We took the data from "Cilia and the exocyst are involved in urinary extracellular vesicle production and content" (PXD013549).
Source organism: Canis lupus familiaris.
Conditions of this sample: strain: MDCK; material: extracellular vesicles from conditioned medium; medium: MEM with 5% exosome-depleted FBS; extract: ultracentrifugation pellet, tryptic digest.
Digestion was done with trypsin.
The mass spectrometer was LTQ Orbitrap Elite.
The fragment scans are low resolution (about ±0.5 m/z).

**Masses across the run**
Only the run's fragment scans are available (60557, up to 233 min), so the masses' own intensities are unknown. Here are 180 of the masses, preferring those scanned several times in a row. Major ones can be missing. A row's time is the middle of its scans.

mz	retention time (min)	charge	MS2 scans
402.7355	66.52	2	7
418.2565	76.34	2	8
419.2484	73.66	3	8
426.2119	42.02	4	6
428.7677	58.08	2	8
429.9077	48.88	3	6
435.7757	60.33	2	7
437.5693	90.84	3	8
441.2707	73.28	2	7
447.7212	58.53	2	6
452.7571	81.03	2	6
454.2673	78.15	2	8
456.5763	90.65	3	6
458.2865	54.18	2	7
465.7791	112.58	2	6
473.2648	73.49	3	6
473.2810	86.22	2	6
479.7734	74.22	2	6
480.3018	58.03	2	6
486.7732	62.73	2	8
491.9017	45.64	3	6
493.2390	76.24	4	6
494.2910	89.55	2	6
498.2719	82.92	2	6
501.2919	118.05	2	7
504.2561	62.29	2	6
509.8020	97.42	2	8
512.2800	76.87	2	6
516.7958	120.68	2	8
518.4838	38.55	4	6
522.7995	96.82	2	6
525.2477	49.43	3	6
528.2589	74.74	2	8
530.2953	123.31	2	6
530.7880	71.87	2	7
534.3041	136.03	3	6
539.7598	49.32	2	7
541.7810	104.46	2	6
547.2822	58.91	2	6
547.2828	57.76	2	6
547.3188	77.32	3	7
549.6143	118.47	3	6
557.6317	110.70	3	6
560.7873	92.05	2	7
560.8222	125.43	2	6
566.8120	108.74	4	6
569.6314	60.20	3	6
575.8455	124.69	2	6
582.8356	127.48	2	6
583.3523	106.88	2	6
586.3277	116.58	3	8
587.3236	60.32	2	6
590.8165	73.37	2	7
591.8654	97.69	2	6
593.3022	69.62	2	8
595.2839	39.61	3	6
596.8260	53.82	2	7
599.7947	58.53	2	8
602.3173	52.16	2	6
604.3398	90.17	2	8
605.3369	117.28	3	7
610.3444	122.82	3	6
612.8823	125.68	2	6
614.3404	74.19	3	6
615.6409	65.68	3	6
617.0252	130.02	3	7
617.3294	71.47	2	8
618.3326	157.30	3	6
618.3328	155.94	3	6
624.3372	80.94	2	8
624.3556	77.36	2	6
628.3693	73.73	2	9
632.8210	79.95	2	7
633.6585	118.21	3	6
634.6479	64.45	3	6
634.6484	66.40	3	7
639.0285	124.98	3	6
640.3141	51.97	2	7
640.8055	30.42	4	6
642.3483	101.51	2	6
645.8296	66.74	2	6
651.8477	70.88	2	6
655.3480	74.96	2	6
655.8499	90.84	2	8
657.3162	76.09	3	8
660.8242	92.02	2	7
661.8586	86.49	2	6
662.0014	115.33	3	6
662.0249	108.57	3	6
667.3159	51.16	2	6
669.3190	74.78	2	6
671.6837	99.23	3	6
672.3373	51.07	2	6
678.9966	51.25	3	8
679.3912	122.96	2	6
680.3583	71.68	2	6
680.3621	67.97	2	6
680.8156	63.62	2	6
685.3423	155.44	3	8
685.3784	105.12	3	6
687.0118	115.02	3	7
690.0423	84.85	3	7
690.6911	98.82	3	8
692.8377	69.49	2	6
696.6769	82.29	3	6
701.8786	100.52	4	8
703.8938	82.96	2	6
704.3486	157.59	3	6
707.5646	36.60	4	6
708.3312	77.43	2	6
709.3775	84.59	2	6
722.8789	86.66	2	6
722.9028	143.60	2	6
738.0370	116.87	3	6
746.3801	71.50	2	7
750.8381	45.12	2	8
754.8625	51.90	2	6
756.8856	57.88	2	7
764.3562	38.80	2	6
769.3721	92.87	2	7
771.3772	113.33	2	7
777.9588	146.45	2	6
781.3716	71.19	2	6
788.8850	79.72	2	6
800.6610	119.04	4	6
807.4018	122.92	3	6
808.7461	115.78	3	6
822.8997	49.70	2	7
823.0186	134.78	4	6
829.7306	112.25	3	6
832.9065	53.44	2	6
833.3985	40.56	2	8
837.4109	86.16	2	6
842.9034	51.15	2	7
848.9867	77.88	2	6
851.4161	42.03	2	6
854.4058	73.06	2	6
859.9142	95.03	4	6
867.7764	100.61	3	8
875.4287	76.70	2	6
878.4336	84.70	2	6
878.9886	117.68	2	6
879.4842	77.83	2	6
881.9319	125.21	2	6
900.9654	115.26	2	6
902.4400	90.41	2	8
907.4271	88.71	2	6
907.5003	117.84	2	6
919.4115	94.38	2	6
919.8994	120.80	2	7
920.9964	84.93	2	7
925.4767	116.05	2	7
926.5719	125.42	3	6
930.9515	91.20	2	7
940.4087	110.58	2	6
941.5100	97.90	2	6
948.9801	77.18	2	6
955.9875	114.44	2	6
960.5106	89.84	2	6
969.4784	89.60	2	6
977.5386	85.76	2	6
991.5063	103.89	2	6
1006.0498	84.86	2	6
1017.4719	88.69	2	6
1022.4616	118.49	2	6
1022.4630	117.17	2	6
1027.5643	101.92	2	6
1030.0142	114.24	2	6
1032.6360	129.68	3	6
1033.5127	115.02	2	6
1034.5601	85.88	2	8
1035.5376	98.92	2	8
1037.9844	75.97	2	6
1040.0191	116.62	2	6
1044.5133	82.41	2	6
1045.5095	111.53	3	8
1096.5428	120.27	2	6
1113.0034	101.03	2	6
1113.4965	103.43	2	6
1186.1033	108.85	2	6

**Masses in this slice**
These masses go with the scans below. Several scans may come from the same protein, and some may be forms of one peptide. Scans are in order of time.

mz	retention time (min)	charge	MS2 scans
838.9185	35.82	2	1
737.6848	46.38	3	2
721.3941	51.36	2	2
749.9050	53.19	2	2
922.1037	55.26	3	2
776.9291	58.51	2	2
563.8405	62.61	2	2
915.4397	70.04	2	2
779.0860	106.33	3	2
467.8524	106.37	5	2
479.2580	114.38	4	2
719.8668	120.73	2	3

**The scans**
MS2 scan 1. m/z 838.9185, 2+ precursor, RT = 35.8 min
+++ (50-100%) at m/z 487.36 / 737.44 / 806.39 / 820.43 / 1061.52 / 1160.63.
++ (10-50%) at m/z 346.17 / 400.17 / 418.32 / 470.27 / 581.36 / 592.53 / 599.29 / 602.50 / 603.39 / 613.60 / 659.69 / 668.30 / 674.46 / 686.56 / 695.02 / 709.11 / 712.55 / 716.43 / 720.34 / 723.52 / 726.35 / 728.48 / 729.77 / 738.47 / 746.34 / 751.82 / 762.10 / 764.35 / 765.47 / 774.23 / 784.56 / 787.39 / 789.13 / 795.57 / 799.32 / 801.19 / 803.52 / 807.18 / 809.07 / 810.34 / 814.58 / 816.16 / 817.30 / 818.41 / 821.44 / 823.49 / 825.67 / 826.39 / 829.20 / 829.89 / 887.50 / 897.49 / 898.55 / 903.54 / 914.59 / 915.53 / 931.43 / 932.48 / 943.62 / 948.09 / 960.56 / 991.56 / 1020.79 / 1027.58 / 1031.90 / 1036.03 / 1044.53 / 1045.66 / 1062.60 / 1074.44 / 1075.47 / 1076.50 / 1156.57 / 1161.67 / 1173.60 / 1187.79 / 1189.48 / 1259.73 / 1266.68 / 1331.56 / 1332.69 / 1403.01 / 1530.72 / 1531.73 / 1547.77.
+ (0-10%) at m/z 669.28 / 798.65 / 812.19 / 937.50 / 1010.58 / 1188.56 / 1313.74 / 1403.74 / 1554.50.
Plausible peptides:
  SNSEVVTGSGRQEAQK (confidence 99%)
Protein: a variant or close relative of Cytoplasmic FMR1 interacting protein 2 (CYFIP2, A0A8I3MKB3)
Identified fragments: 346.17 (y3), 400.17 (b4-H2O), 418.32 (b4), 599.29 (b6-NH3), 695.02 (y13(2+)), 774.23 (b8), 795.57 (y15(2+)), 816.16 (y7), 829.89 (p-H2O(2+)), 903.54 (y8), 960.56 (y9), 1044.53 (y10-NH3), 1061.52 (y10), 1062.60 (y10+i), 1074.44 (b11), 1160.63 (y11), 1161.67 (y11+i), 1259.73 (y12), 1331.56 (b13), 1332.69 (b13+i), 1530.72 (b15), 1531.73 (b15+i)

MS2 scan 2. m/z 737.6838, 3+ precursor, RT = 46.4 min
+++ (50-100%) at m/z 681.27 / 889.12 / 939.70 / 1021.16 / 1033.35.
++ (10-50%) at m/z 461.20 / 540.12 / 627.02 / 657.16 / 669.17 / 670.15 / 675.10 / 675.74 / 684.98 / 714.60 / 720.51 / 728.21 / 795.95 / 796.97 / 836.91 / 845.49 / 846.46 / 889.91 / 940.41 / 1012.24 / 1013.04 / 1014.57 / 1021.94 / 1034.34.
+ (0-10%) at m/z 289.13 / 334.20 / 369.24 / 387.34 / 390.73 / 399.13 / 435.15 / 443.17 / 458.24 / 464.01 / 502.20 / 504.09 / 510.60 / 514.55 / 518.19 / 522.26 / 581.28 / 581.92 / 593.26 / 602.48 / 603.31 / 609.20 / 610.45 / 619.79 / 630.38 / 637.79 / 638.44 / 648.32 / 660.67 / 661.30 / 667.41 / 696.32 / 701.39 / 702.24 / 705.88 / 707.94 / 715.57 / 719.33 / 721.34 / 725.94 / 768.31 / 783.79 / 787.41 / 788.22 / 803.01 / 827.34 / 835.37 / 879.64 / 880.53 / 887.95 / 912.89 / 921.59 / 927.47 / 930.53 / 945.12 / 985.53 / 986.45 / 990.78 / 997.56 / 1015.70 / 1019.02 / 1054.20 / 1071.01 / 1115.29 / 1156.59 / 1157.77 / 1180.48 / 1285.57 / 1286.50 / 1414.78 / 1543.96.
Plausible peptides:
  AVYTSVYDKEEEKEGNHGR (confidence 99%)
Protein: Polysaccharide biosynthesis domain containing 1 (PBDC1, A0A8C0SNL1)
Identified fragments: 334.20 (b3), 369.24 (y3), 435.15 (b4), 540.12 (y5), 603.31 (b6-H2O), 627.02 (y16(3+)), 657.16 (y11(2+)), 660.67 (b17(3+)), 669.17 (y6), 670.15 (y6+i), 681.27 (y17(3+)), 707.94 (b12(2+)), 714.60 (y12(2+)), 795.95 (y13(2+)), 845.49 (y14(2+)), 889.12 (y15(2+)), 939.70 (y16(2+)), 1012.24 (y17-H2O(2+)), 1019.02 (b18(2+)), 1021.16 (y17(2+)), 1156.59 (b10), 1285.57 (b11), 1286.50 (b11+i), 1414.78 (b12)

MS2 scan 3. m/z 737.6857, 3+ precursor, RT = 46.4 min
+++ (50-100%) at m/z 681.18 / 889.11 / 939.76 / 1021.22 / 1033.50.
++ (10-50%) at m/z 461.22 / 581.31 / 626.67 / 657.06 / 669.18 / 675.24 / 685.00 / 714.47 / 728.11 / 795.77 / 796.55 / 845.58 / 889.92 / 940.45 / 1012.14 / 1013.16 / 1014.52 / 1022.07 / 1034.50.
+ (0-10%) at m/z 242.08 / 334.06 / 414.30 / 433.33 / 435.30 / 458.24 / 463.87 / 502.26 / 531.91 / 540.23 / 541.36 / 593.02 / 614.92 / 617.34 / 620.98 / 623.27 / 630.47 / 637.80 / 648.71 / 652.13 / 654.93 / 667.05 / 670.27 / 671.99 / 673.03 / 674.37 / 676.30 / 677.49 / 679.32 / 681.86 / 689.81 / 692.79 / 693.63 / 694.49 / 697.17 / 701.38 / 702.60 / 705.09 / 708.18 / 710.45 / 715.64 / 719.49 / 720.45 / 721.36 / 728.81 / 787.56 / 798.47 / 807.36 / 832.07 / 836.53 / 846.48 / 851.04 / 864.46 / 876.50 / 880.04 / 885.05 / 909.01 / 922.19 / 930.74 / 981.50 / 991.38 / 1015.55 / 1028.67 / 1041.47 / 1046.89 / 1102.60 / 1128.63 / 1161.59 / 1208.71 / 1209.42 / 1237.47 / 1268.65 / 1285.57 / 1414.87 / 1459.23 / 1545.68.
The same precursor as scan 2 and at about the same time. The peaks in common include that scan's y12(2+), y13(2+), y14(2+), y15(2+), y16(2+), y16(3+), y17(2+) and y17(3+).
Plausible peptides:
  AVYTSVYDKEEEKEGNHGR (confidence 99%)
Protein: Polysaccharide biosynthesis domain containing 1 (PBDC1, A0A8C0SNL1)
Identified fragments: 334.06 (b3), 435.30 (b4), 463.87 (y8(2+)), 540.23 (y5), 626.67 (y16(3+)), 657.06 (y11(2+)), 669.18 (y6), 670.27 (y6+i), 681.18 (y17(3+)), 714.47 (y12(2+)), 795.77 (y13(2+)), 845.58 (y14(2+)), 880.04 (y15-H2O(2+)), 889.11 (y15(2+)), 939.76 (y16(2+)), 1012.14 (y17-H2O(2+)), 1021.22 (y17(2+)), 1285.57 (b11)

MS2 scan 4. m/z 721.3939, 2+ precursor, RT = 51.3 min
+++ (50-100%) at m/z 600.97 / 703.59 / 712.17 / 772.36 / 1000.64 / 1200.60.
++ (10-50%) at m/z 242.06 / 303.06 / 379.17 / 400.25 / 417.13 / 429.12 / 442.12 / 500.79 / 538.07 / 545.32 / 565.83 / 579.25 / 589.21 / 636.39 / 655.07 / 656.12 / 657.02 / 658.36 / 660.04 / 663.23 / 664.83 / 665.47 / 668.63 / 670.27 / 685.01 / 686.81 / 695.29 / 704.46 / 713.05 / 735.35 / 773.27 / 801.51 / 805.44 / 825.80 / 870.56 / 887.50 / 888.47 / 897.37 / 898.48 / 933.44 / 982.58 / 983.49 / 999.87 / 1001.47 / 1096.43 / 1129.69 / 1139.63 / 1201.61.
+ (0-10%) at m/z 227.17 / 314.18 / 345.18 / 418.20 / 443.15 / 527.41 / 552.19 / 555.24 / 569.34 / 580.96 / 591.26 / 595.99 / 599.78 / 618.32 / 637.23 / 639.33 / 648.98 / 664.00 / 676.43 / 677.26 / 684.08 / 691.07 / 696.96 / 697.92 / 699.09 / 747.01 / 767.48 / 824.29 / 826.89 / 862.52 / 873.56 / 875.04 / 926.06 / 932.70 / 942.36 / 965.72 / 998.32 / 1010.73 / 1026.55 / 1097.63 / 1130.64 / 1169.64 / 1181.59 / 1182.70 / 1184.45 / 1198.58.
Plausible peptides:
  LQAEIDNIKNQR (confidence 99%)
Protein: Keratin, type II cytoskeletal 7 (KRT86, A0A8I3PV96) (or a close relative)
Identified fragments: 242.06 (b2), 303.06 (y2), 417.13 (y3), 418.20 (y3+i), 442.12 (b4), 500.79 (y8(2+)), 545.32 (y4), 555.24 (b5), 600.97 (y10(2+)), 658.36 (y5), 664.83 (y11(2+)), 670.27 (b6), 712.17 (p-H2O(2+)), 767.48 (b7-NH3), 772.36 (y6), 773.27 (y6+i), 887.50 (y7), 888.47 (y7+i), 897.37 (b8), 898.48 (b8+i), 1000.64 (y8), 1001.47 (y8+i), 1129.69 (y9), 1130.64 (y9+i), 1139.63 (b10), 1200.60 (y10), 1201.61 (y10+i)

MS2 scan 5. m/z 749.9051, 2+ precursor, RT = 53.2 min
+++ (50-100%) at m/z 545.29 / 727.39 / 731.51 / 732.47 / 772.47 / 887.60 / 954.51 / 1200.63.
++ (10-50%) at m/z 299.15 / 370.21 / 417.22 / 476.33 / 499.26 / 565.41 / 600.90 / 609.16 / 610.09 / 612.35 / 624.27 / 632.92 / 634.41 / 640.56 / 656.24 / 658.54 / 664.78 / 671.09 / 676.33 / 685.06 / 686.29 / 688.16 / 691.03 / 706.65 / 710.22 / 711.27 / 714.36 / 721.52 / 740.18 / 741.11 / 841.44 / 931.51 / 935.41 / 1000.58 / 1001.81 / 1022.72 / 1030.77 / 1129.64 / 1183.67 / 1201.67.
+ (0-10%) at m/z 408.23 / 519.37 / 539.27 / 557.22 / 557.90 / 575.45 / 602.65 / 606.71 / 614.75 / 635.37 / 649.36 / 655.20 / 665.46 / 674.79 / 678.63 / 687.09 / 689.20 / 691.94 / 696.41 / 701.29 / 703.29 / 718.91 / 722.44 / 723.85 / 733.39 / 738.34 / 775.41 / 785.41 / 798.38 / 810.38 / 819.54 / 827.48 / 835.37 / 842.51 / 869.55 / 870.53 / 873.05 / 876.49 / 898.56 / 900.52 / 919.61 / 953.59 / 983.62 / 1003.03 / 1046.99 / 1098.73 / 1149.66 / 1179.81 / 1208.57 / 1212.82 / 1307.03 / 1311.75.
Against scan 4, the neutral mass is about 57.02 Da heavier. The peaks in common include that scan's y4, y5, y6, y7, y8, y9, y10 and y10(2+). Moved by the same mass: scan 4's b2 to 299.15, b4 to 499.26, b5 to 612.35, b6 to 727.39, b8 to 954.51.
Plausible peptides:
  (+57.02)-LQAEIDNIKNQR (confidence 85%)
  none of these (confidence 15%)
Protein: Keratin, type II cytoskeletal 7 (KRT86, A0A8I3PV96) (or a close relative)
Identified fragments: 299.15 (b2), 370.21 (b3), 417.22 (y3), 499.26 (b4), 545.29 (y4), 565.41 (y9(2+)), 600.90 (y10(2+)), 612.35 (b5), 658.54 (y5), 727.39 (b6), 741.11 (p-H2O(2+)), 772.47 (y6), 841.44 (b7), 869.55 (y7-H2O), 887.60 (y7), 954.51 (b8), 983.62 (y8-NH3), 1000.58 (y8), 1129.64 (y9), 1183.67 (y10-NH3), 1200.63 (y10), 1201.67 (y10+i), 1311.75 (y11-NH3)

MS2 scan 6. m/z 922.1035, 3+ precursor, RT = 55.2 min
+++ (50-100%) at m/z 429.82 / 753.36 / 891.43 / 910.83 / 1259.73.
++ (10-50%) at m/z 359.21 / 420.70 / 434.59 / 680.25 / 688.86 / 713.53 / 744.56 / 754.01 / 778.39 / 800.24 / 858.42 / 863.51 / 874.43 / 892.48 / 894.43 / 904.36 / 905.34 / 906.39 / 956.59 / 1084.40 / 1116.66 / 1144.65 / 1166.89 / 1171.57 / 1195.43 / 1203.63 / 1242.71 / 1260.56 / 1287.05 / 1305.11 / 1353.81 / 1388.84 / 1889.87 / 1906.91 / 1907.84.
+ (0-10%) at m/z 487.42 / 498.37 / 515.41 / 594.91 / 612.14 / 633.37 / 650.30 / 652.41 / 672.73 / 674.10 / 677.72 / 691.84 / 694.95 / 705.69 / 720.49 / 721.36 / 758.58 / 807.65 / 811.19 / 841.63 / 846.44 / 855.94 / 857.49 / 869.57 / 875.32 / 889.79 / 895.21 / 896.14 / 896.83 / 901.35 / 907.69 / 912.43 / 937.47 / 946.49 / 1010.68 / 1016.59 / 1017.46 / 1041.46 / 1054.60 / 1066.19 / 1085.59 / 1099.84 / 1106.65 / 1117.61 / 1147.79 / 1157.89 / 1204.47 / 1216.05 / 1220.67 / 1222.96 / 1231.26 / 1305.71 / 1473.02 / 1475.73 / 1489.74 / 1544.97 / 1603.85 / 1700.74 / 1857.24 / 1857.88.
Plausible peptides:
  RFESNSGLPGVDESTSQDQSQRPSR (confidence 99%)
Protein: Tyrosine-protein phosphatase non-receptor type 13 (PTPN13, A0A8C0TY49)
Identified fragments: 359.21 (y3), 429.82 (y7(2+)), 487.42 (y8(2+)), 498.37 (y4-NH3), 515.41 (y4), 594.91 (y10(2+)), 688.86 (y12(2+)), 694.95 (b13(2+)), 721.36 (b6), 744.56 (y13-H2O(2+)), 753.36 (y13(2+)), 778.39 (b7), 858.42 (y7), 874.43 (b8-NH3), 875.32 (b8-NH3+i), 891.43 (b8), 892.48 (b8+i), 937.47 (y17(2+)), 1066.19 (y20(2+)), 1116.66 (b21-H2O(2+) or a11), 1144.65 (b11), 1166.89 (y22(2+)), 1171.57 (y10-NH3), 1203.63 (b22(2+)), 1231.26 (y23(2+)), 1259.73 (b12), 1260.56 (b12+i), 1287.05 (b24-NH3(2+) or b24-H2O(2+)), 1475.73 (b14), 1906.91 (b18), 1907.84 (b18+i)

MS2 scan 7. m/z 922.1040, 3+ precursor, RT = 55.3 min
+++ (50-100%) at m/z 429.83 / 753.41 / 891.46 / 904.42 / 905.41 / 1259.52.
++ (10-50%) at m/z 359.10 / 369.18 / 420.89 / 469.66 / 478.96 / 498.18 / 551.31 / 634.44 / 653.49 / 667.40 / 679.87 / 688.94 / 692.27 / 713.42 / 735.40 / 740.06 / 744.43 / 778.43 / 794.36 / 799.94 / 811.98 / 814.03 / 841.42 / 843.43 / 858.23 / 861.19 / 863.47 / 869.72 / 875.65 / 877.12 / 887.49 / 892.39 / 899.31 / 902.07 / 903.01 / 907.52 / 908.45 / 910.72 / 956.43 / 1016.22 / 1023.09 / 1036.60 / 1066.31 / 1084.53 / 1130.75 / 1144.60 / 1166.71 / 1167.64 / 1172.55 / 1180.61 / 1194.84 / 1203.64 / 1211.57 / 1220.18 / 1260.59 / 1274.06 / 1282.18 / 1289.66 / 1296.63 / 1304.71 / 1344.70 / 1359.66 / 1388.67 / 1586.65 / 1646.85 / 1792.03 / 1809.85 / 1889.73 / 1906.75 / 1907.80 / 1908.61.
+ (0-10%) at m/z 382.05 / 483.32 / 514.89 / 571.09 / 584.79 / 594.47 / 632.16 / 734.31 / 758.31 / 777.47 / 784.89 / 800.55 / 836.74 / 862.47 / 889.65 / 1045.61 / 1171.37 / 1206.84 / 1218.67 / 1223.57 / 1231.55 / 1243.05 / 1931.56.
Same precursor as scan 6 and at about the same time. The peaks in common include that scan's b18, b22(2+), y3, y7(2+), y12(2+), y13(2+), y20(2+) and y22(2+).
Plausible peptides:
  RFESNSGLPGVDESTSQDQSQRPSR (confidence 99%)
Protein: Tyrosine-protein phosphatase non-receptor type 13 (PTPN13, A0A8C0TY49)
Identified fragments: 359.10 (y3), 429.83 (y7(2+)), 551.31 (y9(2+)), 634.44 (b5), 688.94 (y12(2+)), 713.42 (y6-NH3), 744.43 (y13-H2O(2+)), 753.41 (y13(2+)), 841.42 (y7-NH3), 887.49 (b17-H2O(2+)), 891.46 (b8), 892.39 (b8+i), 956.43 (y8-NH3), 1045.61 (b10), 1066.31 (y20(2+)), 1084.53 (y9-NH3), 1144.60 (b11), 1166.71 (y22(2+)), 1203.64 (b22(2+)), 1259.52 (b12), 1260.59 (b12+i), 1289.66 (y11), 1304.71 (y24(2+)), 1388.67 (b13), 1906.75 (b18), 1907.80 (b18+i)

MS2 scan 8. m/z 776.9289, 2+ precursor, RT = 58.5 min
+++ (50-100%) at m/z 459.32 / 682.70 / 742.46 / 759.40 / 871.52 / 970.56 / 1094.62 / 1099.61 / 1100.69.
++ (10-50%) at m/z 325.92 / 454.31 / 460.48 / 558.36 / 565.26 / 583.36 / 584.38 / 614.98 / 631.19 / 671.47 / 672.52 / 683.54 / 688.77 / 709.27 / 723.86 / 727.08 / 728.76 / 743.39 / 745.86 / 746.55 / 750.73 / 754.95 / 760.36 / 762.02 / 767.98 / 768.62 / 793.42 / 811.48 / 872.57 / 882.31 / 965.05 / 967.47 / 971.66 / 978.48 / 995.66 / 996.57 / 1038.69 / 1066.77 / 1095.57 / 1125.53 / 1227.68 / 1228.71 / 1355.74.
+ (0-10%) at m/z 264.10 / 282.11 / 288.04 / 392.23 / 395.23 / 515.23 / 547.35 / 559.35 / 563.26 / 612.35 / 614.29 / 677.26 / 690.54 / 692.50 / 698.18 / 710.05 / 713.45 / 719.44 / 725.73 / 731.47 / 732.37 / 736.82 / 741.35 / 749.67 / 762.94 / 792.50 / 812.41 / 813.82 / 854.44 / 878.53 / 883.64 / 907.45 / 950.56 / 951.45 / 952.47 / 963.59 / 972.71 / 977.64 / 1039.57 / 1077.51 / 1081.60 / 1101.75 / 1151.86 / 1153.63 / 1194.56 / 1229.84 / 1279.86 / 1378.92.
Plausible peptides:
  VKDATGVAETHAVVR (confidence 80%)
  none of these (confidence 20%)
Protein: Outer dynein arm docking complex subunit 3 (ODAD3, A0A8C0SSQ4), if the peptide is right
Identified fragments: 515.23 (b5), 671.47 (b7), 672.52 (b7+i), 742.46 (b8), 743.39 (b8+i), 767.98 (p-H2O(2+)), 811.48 (y7), 812.41 (y7+i), 854.44 (b9-NH3), 871.52 (b9), 872.57 (b9+i), 963.59 (y9-H2O), 1038.69 (y10), 1039.57 (y10+i), 1081.60 (a11), 1279.86 (b13), 1378.92 (b14)

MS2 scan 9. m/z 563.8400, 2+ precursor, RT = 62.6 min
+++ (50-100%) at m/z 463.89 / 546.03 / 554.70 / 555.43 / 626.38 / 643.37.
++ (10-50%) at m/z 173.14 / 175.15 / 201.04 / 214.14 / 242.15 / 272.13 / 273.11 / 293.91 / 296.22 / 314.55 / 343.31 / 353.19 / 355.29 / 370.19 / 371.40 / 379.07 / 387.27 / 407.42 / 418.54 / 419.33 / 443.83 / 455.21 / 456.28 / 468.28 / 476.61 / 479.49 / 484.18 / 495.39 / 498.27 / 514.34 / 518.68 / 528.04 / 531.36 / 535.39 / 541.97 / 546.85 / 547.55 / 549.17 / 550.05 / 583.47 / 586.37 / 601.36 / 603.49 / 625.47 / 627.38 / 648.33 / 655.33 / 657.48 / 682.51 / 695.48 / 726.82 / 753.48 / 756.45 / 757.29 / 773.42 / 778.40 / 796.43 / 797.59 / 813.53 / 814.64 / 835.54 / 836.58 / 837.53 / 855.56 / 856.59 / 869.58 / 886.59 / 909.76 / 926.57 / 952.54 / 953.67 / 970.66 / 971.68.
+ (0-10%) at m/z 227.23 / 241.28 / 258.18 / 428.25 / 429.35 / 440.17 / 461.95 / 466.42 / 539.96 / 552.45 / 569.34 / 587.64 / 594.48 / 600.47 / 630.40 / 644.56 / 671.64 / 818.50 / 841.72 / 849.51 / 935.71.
Plausible peptides:
  SLLGLGASRPR (confidence 99%)
Protein: Keratin, type II cytoskeletal 7 (KRT86, A0A8I3PV96) (or a close relative)
Identified fragments: 173.14 (a2), 175.15 (y1), 201.04 (b2), 272.13 (y2), 296.22 (b3-H2O), 353.19 (b4-H2O), 407.42 (y8(2+)), 428.25 (y3), 463.89 (y9(2+)), 498.27 (y4-NH3), 554.70 (p-H2O(2+)), 569.34 (y5-NH3), 586.37 (y5), 643.37 (y6), 644.56 (y6+i), 756.45 (y7), 757.29 (y7+i), 813.53 (y8), 814.64 (y8+i), 855.56 (b9), 856.59 (b9+i), 926.57 (y9), 952.54 (b10)

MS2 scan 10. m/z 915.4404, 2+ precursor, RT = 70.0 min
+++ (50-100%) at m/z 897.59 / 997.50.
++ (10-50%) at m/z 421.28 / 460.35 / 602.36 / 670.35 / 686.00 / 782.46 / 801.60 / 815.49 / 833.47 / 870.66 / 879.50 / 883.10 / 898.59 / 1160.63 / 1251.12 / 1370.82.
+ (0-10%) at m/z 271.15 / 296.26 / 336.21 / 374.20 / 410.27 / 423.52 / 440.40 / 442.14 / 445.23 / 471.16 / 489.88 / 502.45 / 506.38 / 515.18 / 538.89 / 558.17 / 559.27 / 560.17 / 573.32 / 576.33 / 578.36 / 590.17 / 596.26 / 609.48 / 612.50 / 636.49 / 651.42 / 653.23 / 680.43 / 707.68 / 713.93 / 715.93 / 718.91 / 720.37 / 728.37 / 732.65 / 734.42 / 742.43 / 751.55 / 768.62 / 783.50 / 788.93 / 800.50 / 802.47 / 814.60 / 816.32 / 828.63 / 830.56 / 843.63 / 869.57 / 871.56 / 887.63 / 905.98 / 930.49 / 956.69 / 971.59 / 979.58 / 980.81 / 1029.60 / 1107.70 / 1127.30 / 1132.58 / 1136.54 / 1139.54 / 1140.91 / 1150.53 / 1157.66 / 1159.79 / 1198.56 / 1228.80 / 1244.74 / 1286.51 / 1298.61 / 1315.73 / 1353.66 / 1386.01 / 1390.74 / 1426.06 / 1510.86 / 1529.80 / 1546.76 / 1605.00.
Plausible peptides:
  SDQEPLYPVQASPADGR (confidence 99%)
Protein: Hepsin (HPN, A0A8C0RWI9)
Identified fragments: 460.35 (b4), 602.36 (y6), 670.35 (b6), 686.00 (y13(2+)), 801.60 (y8), 814.60 (y15(2+)), 815.49 (b7-H2O), 833.47 (b7), 930.49 (b8), 979.58 (y10-H2O), 997.50 (y10), 1029.60 (b9), 1139.54 (b10-H2O), 1157.66 (b10), 1160.63 (y11), 1228.80 (b11), 1298.61 (b12-NH3), 1315.73 (b12), 1370.82 (y13)

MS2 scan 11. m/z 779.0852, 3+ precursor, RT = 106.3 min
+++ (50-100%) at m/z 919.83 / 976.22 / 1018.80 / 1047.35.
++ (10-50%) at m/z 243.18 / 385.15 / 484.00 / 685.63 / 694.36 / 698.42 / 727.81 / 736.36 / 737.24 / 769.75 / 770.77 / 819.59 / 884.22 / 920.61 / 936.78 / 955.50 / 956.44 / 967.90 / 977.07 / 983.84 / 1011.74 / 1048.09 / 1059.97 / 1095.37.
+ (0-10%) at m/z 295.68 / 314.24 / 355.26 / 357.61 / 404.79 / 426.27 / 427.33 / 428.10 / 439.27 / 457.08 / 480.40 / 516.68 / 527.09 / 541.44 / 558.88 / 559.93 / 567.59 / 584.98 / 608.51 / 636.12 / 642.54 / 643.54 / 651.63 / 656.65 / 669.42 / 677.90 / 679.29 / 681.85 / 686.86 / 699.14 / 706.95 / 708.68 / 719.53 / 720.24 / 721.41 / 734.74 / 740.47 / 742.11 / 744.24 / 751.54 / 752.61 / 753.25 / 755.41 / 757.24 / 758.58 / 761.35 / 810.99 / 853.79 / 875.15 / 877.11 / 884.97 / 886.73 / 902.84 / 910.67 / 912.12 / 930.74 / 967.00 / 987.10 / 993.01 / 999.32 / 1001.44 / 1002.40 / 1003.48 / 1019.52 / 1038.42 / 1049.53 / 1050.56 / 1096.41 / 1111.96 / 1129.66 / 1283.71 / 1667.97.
Plausible peptides:
  LEAAIAEAEERGELALKDAHAK (confidence 99%)
Protein: Keratin, type II cytoskeletal 7 (KRT86, A0A8I3PV96) (or a close relative)
Identified fragments: 243.18 (b2), 314.24 (b3), 355.26 (y3), 385.15 (b4 or y11(3+)), 426.27 (y4), 484.00 (y9(2+)), 669.42 (y6), 685.63 (b13(2+)), 698.42 (b7), 719.53 (y13(2+)), 742.11 (b14(2+)), 819.59 (y15(2+)), 884.22 (y16(2+)), 910.67 (y17-H2O(2+)), 919.83 (y17(2+)), 955.50 (b18(2+)), 976.22 (y18(2+)), 1011.74 (y19(2+)), 1047.35 (y20(2+)), 1059.97 (b20(2+)), 1095.37 (b21(2+)), 1111.96 (y21(2+))

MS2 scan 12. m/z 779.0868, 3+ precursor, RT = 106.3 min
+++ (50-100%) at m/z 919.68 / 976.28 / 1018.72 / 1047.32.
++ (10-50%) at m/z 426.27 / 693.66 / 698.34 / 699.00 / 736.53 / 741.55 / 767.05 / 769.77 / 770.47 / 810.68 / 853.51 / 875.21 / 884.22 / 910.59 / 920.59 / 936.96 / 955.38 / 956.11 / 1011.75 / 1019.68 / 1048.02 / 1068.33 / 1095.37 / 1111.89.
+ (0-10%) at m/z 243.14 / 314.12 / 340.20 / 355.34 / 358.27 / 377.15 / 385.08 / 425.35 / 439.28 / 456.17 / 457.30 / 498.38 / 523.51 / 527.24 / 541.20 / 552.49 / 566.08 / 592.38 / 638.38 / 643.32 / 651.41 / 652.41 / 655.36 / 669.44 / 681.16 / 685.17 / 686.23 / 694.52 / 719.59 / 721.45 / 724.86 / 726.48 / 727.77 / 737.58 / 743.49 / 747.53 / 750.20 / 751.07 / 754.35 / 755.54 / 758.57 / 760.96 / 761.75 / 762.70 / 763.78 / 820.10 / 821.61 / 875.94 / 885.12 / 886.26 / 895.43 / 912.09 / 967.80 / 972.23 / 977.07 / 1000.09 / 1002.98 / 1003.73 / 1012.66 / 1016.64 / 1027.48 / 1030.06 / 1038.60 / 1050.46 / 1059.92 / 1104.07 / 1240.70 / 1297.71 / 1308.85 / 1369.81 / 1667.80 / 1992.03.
Same precursor as scan 11 and at about the same time. The peaks in common include scan 11's y6, y13(2+), y16(2+), y17(2+), y18(2+), y19(2+), y20(2+) and y21(2+).
Plausible peptides:
  LEAAIAEAEERGELALKDAHAK (confidence 90%)
Protein: Keratin, type II cytoskeletal 7 (KRT86, A0A8I3PV96) (or a close relative)
Identified fragments: 243.14 (b2), 314.12 (b3), 355.34 (y3), 426.27 (y4), 498.38 (b5), 541.20 (y5), 592.38 (b11(2+)), 652.41 (y6-NH3), 655.36 (y12(2+) or b19-H2O(3+)), 669.44 (y6), 685.17 (b13(2+)), 698.34 (b7), 719.59 (y13(2+)), 810.68 (y15-H2O(2+)), 853.51 (y8), 875.21 (y16-H2O(2+)), 884.22 (y16(2+)), 910.59 (y17-H2O(2+)), 919.68 (y17(2+)), 955.38 (b18(2+)), 976.28 (y18(2+)), 1002.98 (y19-NH3(2+) or y19-H2O(2+)), 1011.75 (y19(2+)), 1027.48 (b10), 1047.32 (y20(2+)), 1095.37 (b21(2+) or y10), 1111.89 (y21(2+)), 1240.70 (b12), 1308.85 (y12), 1369.81 (b13)

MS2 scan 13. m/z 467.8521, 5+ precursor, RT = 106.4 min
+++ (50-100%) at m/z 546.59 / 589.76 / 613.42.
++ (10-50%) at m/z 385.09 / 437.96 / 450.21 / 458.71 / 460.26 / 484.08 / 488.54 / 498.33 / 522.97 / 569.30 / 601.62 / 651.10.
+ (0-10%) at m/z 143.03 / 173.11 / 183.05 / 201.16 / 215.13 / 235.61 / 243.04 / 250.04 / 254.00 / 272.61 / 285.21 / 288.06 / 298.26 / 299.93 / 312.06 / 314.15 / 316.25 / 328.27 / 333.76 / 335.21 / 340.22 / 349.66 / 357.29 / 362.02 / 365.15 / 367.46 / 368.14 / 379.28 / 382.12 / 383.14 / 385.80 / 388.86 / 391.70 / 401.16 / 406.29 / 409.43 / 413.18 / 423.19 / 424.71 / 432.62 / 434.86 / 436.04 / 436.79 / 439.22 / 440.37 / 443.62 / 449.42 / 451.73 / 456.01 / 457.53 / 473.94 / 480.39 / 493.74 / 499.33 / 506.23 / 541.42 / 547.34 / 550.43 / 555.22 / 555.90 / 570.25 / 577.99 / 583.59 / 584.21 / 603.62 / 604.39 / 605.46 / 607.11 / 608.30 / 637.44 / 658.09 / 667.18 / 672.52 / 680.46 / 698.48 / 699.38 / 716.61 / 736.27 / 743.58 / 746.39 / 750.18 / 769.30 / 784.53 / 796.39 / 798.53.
The same neutral mass as scan 11, in a different charge state and at about the same time. Recurring here: that scan's b2, b3 and y9(2+).
Plausible peptides:
  LEAAIAEAEERGELALKDAHAK (confidence 99%)
Protein: Keratin, type II cytoskeletal 7 (KRT86, A0A8I3PV96) (or a close relative)
Identified fragments: 215.13 (a2), 243.04 (b2), 314.15 (b3), 349.66 (b7(2+)), 385.09 (b4 or y11(3+)), 484.08 (y9(2+)), 498.33 (b5), 499.33 (b5+i), 522.97 (y14(3+)), 546.59 (y15(3+)), 569.30 (b6), 570.25 (b6+i), 589.76 (y16(3+)), 613.42 (y17(3+)), 651.10 (y18(3+)), 769.30 (b8)

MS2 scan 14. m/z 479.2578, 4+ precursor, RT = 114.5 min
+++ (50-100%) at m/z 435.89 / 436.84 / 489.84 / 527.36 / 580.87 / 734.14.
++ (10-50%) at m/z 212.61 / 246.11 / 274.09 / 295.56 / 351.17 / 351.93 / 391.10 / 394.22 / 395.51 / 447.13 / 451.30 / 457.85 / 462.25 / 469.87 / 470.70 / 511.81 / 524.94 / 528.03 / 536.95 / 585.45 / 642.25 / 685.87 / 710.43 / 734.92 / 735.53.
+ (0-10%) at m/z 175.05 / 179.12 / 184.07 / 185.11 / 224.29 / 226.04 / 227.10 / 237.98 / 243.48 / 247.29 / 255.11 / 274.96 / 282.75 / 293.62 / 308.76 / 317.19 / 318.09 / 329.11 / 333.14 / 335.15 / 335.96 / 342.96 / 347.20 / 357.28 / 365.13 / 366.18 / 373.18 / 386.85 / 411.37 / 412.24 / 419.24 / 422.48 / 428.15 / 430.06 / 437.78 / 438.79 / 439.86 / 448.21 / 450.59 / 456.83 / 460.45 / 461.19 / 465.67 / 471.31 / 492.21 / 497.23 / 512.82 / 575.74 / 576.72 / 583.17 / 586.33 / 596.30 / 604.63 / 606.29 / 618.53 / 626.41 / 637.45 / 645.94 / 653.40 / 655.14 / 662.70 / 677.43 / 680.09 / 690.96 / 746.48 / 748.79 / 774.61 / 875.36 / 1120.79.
Plausible peptides:
  SSC(+57.02)LPSIFEAHIAGLRR (confidence 99%)
Protein: Keratin, type II cytoskeletal 7 (KRT86, A0A8I3PV96) (or a close relative)
Identified fragments: 175.05 (y1 or b2), 335.15 (b3), 447.13 (y8(2+) or b8(2+)), 489.84 (y13(3+)), 527.36 (y14(3+) or b5-H2O), 580.87 (y15(3+) or b16(3+)), 585.45 (y10(2+)), 642.25 (y11(2+)), 685.87 (y12(2+)), 734.14 (y13(2+))

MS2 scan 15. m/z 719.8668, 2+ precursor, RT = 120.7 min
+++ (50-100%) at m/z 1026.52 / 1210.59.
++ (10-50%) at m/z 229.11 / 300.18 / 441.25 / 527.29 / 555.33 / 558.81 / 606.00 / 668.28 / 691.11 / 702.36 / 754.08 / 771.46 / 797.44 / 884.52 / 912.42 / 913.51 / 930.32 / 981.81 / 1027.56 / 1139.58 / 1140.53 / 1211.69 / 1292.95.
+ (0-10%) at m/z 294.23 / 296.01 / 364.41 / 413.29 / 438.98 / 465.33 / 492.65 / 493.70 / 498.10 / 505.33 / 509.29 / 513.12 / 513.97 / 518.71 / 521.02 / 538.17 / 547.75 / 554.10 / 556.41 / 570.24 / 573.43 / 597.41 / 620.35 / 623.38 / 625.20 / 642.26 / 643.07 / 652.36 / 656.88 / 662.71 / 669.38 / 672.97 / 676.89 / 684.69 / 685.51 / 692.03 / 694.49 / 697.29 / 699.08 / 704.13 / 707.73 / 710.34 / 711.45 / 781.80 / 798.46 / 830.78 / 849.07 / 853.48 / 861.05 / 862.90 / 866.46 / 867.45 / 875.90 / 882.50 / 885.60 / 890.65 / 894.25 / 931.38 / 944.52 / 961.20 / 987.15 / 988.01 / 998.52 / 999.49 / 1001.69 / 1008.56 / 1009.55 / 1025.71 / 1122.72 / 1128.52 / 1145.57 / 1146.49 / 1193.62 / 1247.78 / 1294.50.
Plausible peptides:
  VEALNDEINFFK (confidence 99%)
Protein: Keratin, type II cytoskeletal 7 (KRT86, A0A8I3PV96) (or a close relative)
Identified fragments: 229.11 (b2), 294.23 (y2), 300.18 (b3), 413.29 (b4), 441.25 (y3), 509.29 (b5-H2O), 527.29 (b5), 555.33 (y4), 556.41 (y4+i), 606.00 (y10(2+)), 642.26 (b6), 668.28 (y5), 669.38 (y5+i), 771.46 (b7), 797.44 (y6), 798.46 (y6+i), 866.46 (b8-H2O), 867.45 (b8-NH3), 884.52 (b8), 885.60 (b8+i), 912.42 (y7), 913.51 (y7+i), 998.52 (b9), 999.49 (b9+i), 1008.56 (y8-H2O), 1009.55 (y8-NH3), 1026.52 (y8), 1027.56 (y8+i), 1128.52 (b10-NH3), 1139.58 (y9), 1140.53 (y9+i), 1145.57 (b10), 1193.62 (y10-NH3), 1210.59 (y10), 1211.69 (y10+i)

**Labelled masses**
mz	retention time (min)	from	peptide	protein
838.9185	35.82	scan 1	SNSEVVTGSGRQEAQK	a variant or close relative of CYFIP2
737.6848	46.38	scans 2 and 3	AVYTSVYDKEEEKEGNHGR	PBDC1
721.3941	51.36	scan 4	LQAEIDNIKNQR	KRT86 (or a close relative)
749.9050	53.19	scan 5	(+57.02)-LQAEIDNIKNQR	KRT86 (or a close relative)
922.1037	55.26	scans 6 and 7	RFESNSGLPGVDESTSQDQSQRPSR	PTPN13
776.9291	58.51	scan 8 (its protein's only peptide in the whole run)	VKDATGVAETHAVVR (uncertain)	ODAD3, if the peptide is right (rests on one peptide)
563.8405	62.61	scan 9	SLLGLGASRPR	KRT86 (or a close relative)
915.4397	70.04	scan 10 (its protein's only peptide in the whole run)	SDQEPLYPVQASPADGR	HPN (rests on one peptide)
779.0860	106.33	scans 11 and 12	LEAAIAEAEERGELALKDAHAK	KRT86 (or a close relative)
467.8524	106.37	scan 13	LEAAIAEAEERGELALKDAHAK	KRT86 (or a close relative)
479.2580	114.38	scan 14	SSC(+57.02)LPSIFEAHIAGLRR	KRT86 (or a close relative)
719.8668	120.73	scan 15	VEALNDEINFFK	KRT86 (or a close relative)

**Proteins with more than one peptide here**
- Scans 4, 5, 9, 11, 12, 13, 14 and 15: 5 peptides of Keratin, type II cytoskeletal 7 (KRT86, A0A8I3PV96). These scans cover residues 38-48, 134-150, 215-226, 318-329 and 332-353 of its 558 residues.